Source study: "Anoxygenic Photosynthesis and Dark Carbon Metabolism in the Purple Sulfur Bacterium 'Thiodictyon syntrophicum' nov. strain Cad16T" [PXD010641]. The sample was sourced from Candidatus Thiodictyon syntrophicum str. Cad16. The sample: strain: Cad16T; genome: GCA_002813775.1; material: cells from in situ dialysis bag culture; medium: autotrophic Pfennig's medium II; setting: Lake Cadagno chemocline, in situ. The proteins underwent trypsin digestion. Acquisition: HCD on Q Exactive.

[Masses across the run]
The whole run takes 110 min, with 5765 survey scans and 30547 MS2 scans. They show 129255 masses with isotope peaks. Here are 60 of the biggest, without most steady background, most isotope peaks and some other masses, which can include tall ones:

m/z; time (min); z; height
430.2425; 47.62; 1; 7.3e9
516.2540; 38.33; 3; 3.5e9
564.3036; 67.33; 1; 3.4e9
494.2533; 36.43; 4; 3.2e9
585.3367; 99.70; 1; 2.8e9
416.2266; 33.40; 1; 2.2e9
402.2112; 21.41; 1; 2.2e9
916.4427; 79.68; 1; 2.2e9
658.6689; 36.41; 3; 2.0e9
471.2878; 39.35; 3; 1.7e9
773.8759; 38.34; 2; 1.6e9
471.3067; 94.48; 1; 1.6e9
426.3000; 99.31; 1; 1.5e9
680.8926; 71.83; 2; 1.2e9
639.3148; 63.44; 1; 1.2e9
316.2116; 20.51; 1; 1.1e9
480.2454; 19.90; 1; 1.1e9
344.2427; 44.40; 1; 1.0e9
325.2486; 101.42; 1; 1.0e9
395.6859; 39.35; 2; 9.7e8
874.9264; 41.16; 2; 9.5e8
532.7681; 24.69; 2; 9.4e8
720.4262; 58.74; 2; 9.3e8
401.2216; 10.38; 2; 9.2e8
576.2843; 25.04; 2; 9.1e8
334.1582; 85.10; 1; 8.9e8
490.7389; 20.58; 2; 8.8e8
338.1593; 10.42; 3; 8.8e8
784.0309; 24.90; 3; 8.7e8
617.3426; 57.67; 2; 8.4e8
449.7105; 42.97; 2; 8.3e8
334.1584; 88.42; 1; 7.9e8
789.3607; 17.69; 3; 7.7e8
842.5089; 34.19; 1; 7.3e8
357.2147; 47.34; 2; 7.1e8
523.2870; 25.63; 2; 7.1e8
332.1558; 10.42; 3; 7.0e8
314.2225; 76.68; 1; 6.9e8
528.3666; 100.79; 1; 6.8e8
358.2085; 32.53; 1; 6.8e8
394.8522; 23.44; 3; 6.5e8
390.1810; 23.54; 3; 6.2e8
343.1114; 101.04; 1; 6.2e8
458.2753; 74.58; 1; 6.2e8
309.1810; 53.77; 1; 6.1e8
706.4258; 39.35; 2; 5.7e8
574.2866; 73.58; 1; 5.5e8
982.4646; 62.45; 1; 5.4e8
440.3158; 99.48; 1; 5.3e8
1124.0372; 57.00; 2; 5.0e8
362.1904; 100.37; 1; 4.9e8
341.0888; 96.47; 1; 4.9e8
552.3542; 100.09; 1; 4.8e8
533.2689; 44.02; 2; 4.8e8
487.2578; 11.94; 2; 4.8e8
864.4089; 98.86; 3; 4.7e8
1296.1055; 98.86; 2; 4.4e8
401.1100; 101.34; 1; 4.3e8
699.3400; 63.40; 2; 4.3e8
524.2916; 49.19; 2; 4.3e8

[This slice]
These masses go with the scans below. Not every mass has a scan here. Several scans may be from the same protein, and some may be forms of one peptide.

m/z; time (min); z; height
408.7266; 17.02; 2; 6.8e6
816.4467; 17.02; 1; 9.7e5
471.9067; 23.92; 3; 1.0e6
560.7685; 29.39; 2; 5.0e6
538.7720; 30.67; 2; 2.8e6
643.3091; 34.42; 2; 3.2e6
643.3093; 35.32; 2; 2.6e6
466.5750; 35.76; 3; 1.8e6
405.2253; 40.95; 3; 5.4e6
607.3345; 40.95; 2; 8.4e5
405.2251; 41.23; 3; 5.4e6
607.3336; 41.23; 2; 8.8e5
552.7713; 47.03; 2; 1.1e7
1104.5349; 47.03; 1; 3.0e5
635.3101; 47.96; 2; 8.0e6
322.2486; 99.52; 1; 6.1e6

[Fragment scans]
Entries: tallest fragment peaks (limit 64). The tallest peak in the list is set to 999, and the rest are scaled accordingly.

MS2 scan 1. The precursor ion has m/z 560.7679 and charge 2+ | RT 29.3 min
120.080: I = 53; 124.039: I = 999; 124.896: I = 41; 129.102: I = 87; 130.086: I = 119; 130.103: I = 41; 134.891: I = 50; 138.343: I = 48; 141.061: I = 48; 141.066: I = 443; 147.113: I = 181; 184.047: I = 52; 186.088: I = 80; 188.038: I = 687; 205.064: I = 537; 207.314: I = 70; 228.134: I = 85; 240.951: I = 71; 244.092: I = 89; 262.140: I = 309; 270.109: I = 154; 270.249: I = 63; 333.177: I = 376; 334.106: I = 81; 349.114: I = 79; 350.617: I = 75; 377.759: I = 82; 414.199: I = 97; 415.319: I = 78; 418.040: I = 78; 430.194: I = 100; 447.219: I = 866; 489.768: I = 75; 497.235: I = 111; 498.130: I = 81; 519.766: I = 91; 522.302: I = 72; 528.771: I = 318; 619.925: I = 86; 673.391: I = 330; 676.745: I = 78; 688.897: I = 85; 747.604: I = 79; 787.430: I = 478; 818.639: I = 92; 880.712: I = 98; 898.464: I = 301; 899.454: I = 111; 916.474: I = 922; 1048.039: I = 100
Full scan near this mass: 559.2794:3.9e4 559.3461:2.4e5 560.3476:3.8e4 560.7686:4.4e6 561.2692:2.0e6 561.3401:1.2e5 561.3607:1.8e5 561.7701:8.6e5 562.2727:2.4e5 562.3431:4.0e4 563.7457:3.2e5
Ion assignments:
y1	147.113
y2	262.140
y3	333.177
y4	447.219
y6	673.391
y7	787.430
y8	916.474
b2	205.064
b3	334.106
y1-H2O	129.102
y1-NH3	130.086
y4-NH3	430.194
y8-H2O	898.464
y8-NH3	899.454
b2-CH4SO	141.066
b3-CH4SO	270.109
b5-CH4SO	497.235
prec-CH4SO^2+	528.771
internal NA	186.088
internal NL	228.134
internal EN	244.092
internal LNAD	414.199
Candidate: GM[+15.9949]ENLLNADK
Reliability: confident

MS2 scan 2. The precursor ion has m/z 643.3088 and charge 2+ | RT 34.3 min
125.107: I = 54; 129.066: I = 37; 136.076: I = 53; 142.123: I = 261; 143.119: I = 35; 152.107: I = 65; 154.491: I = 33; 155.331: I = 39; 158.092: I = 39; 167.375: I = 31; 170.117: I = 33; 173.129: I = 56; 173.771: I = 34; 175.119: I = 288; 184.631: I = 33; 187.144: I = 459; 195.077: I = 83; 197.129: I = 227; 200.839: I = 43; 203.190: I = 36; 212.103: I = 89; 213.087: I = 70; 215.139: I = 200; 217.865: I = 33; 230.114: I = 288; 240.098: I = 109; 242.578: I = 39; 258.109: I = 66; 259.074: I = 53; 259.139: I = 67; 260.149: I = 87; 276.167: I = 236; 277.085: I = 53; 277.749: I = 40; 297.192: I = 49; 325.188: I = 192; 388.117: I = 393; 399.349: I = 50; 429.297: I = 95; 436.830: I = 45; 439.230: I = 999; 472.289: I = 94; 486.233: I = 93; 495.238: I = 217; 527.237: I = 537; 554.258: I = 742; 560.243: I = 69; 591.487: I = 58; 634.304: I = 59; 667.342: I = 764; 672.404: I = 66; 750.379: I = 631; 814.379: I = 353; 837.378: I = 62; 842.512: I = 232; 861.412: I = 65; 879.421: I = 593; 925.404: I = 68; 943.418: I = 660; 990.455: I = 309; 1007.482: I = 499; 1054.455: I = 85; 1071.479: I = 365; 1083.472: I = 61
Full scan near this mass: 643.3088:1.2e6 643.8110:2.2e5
Ion assignments:
y1	175.119
y2	276.167
y3	439.230
y4	554.258
y5	667.342
y6	814.379
y7	943.418
y8	1071.479
b2	215.139
y1-NH3	158.092
y2-NH3	259.139
y6-CH4SO	750.379
y7-CH4SO	879.421
y7-H2O	925.404
y8-CH4SO	1007.482
y8-NH3	1054.455
y8-H2O^2+	527.237
b2-H2O	197.129
b3-H2O	325.188
a2	187.144
prec-H2O^2+	634.304
internal TQ-H2O	212.103
internal TQ	230.114
internal QE-H2O	240.098
internal QE	258.109
internal EM[+15.9949]-H2O	259.074
internal EM[+15.9949]	277.085
immonium Y	136.076
Candidate: LTQEM[+15.9949]LDYTR
Reliability: confident

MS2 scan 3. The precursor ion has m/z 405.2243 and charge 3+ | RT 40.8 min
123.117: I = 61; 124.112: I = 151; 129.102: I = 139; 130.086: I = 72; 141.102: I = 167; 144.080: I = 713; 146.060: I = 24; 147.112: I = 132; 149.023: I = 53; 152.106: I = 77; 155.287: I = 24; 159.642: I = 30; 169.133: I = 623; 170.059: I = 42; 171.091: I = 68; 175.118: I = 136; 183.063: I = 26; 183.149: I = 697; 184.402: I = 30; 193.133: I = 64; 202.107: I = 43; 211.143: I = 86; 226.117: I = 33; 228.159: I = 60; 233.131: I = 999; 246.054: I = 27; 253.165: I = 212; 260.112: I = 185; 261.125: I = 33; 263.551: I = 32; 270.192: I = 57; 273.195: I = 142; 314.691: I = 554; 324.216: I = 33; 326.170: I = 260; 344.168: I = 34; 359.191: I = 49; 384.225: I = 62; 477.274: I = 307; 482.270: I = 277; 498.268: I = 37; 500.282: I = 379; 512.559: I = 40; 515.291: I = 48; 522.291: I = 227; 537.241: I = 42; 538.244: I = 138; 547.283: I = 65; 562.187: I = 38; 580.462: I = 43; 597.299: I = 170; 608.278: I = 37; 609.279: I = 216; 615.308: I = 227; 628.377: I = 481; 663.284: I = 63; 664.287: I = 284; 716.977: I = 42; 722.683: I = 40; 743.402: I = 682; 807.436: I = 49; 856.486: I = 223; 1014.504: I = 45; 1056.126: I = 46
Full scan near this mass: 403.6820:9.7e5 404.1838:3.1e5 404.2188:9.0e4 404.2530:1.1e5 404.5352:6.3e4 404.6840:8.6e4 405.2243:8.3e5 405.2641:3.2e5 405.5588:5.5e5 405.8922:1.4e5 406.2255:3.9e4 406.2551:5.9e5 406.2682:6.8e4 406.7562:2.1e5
Ion assignments:
y1	147.112
y3	359.191
y4	515.291
y5	628.377
y5^2+	314.691
y6	743.402
y7	856.486
y8^2+	477.274
b2	261.125
y1-H2O	129.102
y1-NH3	130.086
y3-H2O^2+	171.091
y4-NH3	498.268
b5-CH4SO	522.291
a2	233.131
internal PID	326.170
internal DIRP	482.270
Candidate: M[+15.9949]IPIDIRPDK
Reliability: confident

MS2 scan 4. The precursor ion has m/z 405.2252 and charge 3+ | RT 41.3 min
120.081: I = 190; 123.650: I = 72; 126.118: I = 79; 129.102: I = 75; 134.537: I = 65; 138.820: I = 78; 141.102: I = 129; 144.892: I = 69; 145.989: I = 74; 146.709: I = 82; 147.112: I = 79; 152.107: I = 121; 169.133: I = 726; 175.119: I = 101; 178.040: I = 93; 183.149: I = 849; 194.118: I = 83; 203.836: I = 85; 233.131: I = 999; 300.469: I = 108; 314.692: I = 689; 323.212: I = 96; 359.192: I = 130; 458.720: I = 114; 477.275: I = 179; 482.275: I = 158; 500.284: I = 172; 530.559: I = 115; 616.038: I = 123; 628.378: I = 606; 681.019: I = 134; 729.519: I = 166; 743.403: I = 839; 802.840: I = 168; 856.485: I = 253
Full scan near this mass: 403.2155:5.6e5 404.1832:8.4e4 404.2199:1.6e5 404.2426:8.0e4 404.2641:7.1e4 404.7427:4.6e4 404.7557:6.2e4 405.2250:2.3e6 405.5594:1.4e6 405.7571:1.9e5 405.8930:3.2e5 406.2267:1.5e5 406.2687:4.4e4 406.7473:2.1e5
The same precursor as scan 3. The peaks in common include scan 3's y1, y3, y5, y5^2+, y6, y7 and y8^2+.
Ion assignments:
y1	147.112
y3	359.192
y5	628.378
y5^2+	314.692
y6	743.403
y7	856.485
y8^2+	477.275
y1-H2O	129.102
a2	233.131
internal DIRP	482.275
Candidate: M[+15.9949]IPIDIRPDK
Reliability: confident

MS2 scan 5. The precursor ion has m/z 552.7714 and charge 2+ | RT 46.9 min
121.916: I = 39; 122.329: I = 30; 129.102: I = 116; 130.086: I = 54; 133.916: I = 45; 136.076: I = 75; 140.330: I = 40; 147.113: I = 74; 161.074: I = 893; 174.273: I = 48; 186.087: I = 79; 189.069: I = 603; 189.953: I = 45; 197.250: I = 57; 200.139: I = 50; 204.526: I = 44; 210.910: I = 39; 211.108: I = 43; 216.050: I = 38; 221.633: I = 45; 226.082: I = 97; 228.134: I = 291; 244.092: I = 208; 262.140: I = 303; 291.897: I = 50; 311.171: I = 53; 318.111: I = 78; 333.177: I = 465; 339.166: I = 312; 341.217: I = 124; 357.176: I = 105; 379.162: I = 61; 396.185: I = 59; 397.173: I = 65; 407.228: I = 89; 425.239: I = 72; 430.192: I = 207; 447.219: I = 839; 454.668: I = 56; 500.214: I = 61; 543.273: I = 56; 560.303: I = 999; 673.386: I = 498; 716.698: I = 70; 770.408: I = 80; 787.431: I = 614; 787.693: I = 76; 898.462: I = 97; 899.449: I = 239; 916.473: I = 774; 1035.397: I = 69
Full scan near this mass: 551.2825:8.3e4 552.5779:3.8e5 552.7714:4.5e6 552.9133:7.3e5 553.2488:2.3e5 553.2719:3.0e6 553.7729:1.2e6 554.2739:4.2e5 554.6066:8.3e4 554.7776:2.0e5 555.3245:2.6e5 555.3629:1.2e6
Relative to scan 1, this peptide measures about 15.99 Da lighter. Recurring here: that scan's y1, y2, y3, y4, y6, y7 and y8. Moved by the same mass: scan 1's b2 to 189.069, b3 to 318.111.
Ion assignments:
y1	147.113
y2	262.140
y3	333.177
y4	447.219
y5	560.303
y6	673.386
y7	787.431
y8	916.473
b2	189.069
b3	318.111
y1-H2O	129.102
y1-NH3	130.086
y4-NH3	430.192
y5-NH3	543.273
y7-NH3	770.408
y8-H2O	898.462
y8-NH3	899.449
a2	161.074
internal NA	186.087
internal NL-CO	200.139
internal EN-H2O	226.082
internal NL	228.134
internal EN	244.092
internal ENL-H2O	339.166
internal NLL	341.217
internal ENL	357.176
Candidate: GMENLLNADK
Reliability: confident

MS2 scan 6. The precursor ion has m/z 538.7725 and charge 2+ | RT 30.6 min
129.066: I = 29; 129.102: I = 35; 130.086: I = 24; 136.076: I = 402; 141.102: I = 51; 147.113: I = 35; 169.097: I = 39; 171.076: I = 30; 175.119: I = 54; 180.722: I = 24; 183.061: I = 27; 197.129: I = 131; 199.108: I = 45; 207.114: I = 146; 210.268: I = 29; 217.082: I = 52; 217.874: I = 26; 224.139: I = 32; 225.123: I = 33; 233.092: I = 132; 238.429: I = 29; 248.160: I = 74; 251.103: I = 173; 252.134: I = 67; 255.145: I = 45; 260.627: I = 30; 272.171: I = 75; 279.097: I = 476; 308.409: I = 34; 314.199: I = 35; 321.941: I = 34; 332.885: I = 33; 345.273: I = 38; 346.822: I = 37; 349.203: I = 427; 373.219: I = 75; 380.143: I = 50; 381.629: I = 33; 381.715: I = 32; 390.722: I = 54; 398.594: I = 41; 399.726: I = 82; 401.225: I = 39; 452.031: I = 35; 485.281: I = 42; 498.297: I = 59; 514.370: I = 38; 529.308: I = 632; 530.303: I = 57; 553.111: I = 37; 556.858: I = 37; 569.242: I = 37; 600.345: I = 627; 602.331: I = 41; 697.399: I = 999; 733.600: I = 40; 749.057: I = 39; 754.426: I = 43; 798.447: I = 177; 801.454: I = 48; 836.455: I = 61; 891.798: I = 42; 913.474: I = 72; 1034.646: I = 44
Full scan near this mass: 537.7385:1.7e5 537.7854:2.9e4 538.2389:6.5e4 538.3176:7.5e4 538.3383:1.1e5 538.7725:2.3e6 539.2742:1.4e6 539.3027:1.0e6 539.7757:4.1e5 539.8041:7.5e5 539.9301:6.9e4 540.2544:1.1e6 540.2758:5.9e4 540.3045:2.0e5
Ion assignments:
y1	175.119
y2	272.171
y3	373.219
y5	529.308
y6	600.345
y7	697.399
y7^2+	349.203
y8	798.447
y8^2+	399.726
y9	913.474
b2	279.097
b3	380.143
y2-NH3	255.145
y8-H2O^2+	390.722
a2	251.103
internal AG	129.066
internal PA-CO	141.102
internal PA	169.097
internal TP	199.108
internal DT	217.082
immonium Y	136.076
Candidate: YDTPAGVTPR
Reliability: confident

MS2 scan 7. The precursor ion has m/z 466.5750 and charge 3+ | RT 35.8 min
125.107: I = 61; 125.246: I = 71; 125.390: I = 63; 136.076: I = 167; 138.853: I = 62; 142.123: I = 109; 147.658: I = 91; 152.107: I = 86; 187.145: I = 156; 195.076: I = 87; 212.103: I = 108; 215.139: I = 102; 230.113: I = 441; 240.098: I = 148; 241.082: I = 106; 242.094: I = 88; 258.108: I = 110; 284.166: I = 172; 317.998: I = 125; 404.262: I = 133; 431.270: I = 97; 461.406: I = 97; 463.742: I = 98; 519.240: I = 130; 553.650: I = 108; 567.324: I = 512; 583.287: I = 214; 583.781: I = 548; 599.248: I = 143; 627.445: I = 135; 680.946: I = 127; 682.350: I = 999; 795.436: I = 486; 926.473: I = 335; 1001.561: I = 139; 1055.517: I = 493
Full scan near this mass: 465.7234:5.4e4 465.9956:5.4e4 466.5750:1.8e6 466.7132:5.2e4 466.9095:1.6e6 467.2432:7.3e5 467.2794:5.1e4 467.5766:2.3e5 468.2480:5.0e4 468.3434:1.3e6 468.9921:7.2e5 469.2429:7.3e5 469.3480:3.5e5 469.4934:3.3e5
Compared with scan 2, this peptide measures about 112.10 Da heavier. Recurring here: that scan's b2. Moved by the same mass: that scan's y6 to 926.473 (y7 here), y7 to 1055.517 (y8 here).
Ion assignments:
y3	404.262
y4	567.324
y4^2+	284.166
y5	682.350
y6	795.436
y7	926.473
y7^2+	463.742
y8	1055.517
b2	215.139
y9-H2O^2+	583.287
y9-NH3^2+	583.781
a2	187.145
internal TQ-H2O	212.103
internal TQ	230.113
internal QE-H2O	240.098
internal QE	258.108
immonium Y	136.076
Candidate: LTQEMLDYTRK
Reliability: confident

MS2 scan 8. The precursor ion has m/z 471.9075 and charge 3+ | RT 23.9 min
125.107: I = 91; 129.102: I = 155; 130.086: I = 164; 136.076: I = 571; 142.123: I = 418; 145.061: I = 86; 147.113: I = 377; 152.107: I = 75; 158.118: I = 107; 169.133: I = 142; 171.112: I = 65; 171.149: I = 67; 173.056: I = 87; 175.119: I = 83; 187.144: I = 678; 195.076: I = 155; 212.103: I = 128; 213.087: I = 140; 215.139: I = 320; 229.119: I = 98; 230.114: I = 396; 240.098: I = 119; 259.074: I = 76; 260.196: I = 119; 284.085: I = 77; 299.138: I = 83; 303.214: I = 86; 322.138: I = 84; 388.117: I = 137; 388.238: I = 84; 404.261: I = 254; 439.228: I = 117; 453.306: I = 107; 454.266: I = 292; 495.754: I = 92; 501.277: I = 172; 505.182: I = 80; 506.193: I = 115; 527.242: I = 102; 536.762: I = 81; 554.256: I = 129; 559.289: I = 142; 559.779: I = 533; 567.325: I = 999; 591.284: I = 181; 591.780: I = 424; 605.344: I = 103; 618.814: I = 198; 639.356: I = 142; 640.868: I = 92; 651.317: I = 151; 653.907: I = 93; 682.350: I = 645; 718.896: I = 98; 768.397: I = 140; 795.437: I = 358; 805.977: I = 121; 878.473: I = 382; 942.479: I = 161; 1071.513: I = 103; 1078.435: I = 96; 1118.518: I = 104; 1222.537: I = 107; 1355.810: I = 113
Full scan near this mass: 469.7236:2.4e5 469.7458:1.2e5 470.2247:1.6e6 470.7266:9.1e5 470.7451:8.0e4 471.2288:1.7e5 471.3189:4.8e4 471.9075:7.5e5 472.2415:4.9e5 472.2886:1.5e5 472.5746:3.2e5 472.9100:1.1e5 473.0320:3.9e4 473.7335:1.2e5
Compared with scan 7, this peptide measures about 16.00 Da heavier. The peaks in common include scan 7's b2, y3, y4, y5 and y6. Shifted by that mass: that scan's y7 to 942.479, y8 to 1071.513.
Ion assignments:
y1	147.113
y2	303.214
y3	404.261
y4	567.325
y5	682.350
y6	795.437
y7	942.479
y8	1071.513
b2	215.139
y1-H2O	129.102
y1-NH3	130.086
y7-CH4SO	878.473
y9-H2O^2+	591.284
y9-NH3^2+	591.780
a2	187.144
internal TQ-H2O	212.103
internal LD	229.119
internal TQ	230.114
internal TQEM[+15.9949]	506.193
immonium Y	136.076
Candidate: LTQEM[+15.9949]LDYTRK
Reliability: confident

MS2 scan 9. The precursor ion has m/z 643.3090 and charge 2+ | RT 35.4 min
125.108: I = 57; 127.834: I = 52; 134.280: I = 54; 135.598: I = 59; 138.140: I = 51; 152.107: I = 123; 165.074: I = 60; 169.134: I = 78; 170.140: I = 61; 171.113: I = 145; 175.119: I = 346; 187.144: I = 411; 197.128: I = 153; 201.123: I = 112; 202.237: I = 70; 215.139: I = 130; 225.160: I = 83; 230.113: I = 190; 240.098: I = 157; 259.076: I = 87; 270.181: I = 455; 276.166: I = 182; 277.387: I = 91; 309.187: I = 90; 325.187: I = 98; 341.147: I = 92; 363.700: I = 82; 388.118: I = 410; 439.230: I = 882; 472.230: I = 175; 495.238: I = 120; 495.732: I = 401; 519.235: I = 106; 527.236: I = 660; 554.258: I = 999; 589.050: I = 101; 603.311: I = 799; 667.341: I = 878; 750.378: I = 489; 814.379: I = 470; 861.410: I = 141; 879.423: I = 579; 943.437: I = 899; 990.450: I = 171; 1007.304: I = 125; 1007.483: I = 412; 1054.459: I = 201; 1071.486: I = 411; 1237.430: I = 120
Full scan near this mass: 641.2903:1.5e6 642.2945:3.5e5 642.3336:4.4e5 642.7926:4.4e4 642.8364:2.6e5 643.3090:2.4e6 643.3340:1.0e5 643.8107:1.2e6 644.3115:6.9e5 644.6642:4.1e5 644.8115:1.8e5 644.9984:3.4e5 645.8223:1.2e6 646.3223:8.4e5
Same precursor as scan 2. Shared peaks include scan 2's b2, y1, y2, y3, y4, y5, y6 and y8.
Ion assignments:
y1	175.119
y2	276.166
y3	439.230
y4	554.258
y5	667.341
y6	814.379
y8	1071.486
b2	215.139
y6-CH4SO	750.378
y7-CH4SO	879.423
y8-CH4SO	1007.483
y8-NH3	1054.459
y8-H2O^2+	527.236
b2-H2O	197.128
b3-H2O	325.187
a2	187.144
internal TQ	230.113
Candidate: LTQEM[+15.9949]LDYTR
Reliability: confident

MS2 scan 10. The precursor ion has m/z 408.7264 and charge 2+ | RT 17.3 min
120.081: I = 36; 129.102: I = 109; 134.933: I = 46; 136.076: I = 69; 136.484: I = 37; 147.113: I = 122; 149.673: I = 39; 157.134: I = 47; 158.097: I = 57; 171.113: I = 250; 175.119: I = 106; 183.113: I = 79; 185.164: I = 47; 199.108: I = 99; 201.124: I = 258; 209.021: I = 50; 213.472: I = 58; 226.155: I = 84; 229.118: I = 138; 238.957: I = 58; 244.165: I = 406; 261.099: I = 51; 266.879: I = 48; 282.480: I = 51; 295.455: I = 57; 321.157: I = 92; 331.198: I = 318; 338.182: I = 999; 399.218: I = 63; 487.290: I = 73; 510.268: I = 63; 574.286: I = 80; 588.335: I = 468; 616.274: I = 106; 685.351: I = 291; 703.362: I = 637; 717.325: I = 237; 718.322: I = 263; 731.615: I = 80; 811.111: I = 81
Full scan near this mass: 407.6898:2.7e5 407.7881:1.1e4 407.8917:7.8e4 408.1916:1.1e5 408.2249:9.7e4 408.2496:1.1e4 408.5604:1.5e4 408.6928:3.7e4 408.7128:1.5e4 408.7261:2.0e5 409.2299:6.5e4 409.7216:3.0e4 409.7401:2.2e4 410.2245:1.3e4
Ion assignments:
y1	147.113
y2	244.165
y3	331.198
y5	487.290
y6	588.335
y7	703.362
b2	229.118
y1-H2O	129.102
y2-H2O	226.155
y7-H2O	685.351
a2	201.124
Candidate: IDTGVSPK
Reliability: confident

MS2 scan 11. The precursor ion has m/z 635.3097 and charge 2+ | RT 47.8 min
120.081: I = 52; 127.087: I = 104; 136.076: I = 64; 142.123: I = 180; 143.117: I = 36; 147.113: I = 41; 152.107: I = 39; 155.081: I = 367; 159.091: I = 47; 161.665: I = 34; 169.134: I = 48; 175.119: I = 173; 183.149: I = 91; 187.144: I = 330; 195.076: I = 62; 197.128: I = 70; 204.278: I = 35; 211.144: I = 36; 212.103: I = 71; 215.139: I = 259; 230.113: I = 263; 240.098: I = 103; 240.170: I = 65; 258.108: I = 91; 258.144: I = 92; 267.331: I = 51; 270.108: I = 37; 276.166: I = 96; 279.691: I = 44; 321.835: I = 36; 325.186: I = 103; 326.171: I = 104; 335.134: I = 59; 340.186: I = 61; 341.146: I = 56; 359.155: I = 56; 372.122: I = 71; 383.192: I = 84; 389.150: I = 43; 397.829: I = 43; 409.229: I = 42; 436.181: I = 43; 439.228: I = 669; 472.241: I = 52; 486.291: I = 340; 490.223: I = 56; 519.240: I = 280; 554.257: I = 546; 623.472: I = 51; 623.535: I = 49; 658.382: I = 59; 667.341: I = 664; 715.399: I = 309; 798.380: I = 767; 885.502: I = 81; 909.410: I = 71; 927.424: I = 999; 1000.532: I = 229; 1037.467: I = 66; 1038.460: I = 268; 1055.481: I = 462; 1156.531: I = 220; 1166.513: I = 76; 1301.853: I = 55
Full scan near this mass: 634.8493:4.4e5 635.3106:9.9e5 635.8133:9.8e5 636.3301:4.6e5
Compared with scan 2, this peptide measures about 16.00 Da lighter. The peaks in common include that scan's b2, y1, y2, y3, y4 and y5. Shifted by that mass: scan 2's y6 to 798.380, y7 to 927.424, y8 to 1055.481.
Ion assignments:
y1	175.119
y2	276.166
y3	439.228
y4	554.257
y5	667.341
y6	798.380
y7	927.424
y8	1055.481
y9	1156.531
b2	215.139
b4	472.241
y7-H2O	909.410
y8-H2O	1037.467
y8-NH3	1038.460
y8-H2O^2+	519.240
b2-H2O	197.128
b3-H2O	325.186
b3-NH3	326.171
a2	187.144
internal TQ-H2O	212.103
internal TQ	230.113
internal QE-H2O	240.098
internal QE	258.108
internal TQE-H2O	341.146
internal TQE	359.155
internal QEM	389.150
immonium Y	136.076
Candidate: LTQEMLDYTR
Reliability: confident
Likely co-fragmented peptide: GPIDAVGTAPIEK, charge 2, m/z 634.35; its peaks: y1 147.113, b2 155.081, b4 383.192, y4 486.291, y6 658.382, y7 715.399, y9 885.502, y10 1000.532

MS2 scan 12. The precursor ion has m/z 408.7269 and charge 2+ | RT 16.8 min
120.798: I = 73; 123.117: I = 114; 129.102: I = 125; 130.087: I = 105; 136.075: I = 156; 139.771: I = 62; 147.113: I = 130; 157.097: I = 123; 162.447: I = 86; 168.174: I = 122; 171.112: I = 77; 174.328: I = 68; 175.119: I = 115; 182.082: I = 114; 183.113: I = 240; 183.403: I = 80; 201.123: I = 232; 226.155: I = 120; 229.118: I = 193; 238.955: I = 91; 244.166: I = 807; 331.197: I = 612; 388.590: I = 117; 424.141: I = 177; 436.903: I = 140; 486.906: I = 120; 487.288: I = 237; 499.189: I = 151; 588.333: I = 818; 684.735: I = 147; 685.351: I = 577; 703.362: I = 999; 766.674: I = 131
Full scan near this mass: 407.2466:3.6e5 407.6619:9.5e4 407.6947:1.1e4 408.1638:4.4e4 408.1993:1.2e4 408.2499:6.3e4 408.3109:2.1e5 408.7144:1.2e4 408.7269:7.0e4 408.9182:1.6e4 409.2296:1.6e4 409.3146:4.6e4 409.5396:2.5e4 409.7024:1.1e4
The same precursor as scan 10. The peaks in common include that scan's b2, y1, y2, y3, y5, y6 and y7.
Ion assignments:
y1	147.113
y2	244.166
y3	331.197
y5	487.288
y6	588.333
y7	703.362
b2	229.118
y1-H2O	129.102
y1-NH3	130.087
y2-H2O	226.155
y7-H2O	685.351
a2	201.123
internal GV	157.097
Candidate: IDTGVSPK
Reliability: confident

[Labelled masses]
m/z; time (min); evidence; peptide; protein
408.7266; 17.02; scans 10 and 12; IDTGVSPK; Poly(3-hydroxyalkanoate) polymerase subunit PhaC (A0A2K8U579)
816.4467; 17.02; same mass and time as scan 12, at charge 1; IDTGVSPK; Poly(3-hydroxyalkanoate) polymerase subunit PhaC (A0A2K8U579)
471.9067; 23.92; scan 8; LTQEM[+15.9949]LDYTRK; Poly(3-hydroxyalkanoate) polymerase subunit PhaC (A0A2K8U579)
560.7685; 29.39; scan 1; GM[+15.9949]ENLLNADK; Poly(3-hydroxyalkanoate) polymerase subunit PhaC (A0A2K8U579)
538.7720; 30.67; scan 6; YDTPAGVTPR; Poly(3-hydroxyalkanoate) polymerase subunit PhaC (A0A2K8U579)
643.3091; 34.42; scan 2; LTQEM[+15.9949]LDYTR; Poly(3-hydroxyalkanoate) polymerase subunit PhaC (A0A2K8U579)
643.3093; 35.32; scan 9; LTQEM[+15.9949]LDYTR; Poly(3-hydroxyalkanoate) polymerase subunit PhaC (A0A2K8U579)
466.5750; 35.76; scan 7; LTQEMLDYTRK; Poly(3-hydroxyalkanoate) polymerase subunit PhaC (A0A2K8U579)
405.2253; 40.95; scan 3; M[+15.9949]IPIDIRPDK; Poly(3-hydroxyalkanoate) polymerase subunit PhaC (A0A2K8U579)
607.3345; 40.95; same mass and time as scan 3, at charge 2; M[+15.9949]IPIDIRPDK; Poly(3-hydroxyalkanoate) polymerase subunit PhaC (A0A2K8U579)
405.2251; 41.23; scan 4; M[+15.9949]IPIDIRPDK; Poly(3-hydroxyalkanoate) polymerase subunit PhaC (A0A2K8U579)
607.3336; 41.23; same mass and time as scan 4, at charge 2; M[+15.9949]IPIDIRPDK; Poly(3-hydroxyalkanoate) polymerase subunit PhaC (A0A2K8U579)
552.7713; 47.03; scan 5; GMENLLNADK; Poly(3-hydroxyalkanoate) polymerase subunit PhaC (A0A2K8U579)
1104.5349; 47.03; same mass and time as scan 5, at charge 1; GMENLLNADK; Poly(3-hydroxyalkanoate) polymerase subunit PhaC (A0A2K8U579)
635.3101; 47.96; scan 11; LTQEMLDYTR; Poly(3-hydroxyalkanoate) polymerase subunit PhaC (A0A2K8U579)
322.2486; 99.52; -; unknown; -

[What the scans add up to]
- Scans 1, 2, 3, 4, 5, 6, 7, 8, 9, 10, 11 and 12: 6 peptides of Poly(3-hydroxyalkanoate) polymerase subunit PhaC (THSYN_06910, A0A2K8U579, Candidatus Thiodictyon). These scans cover residues 1-21, 25-42 and 56-65 of its 355 residues.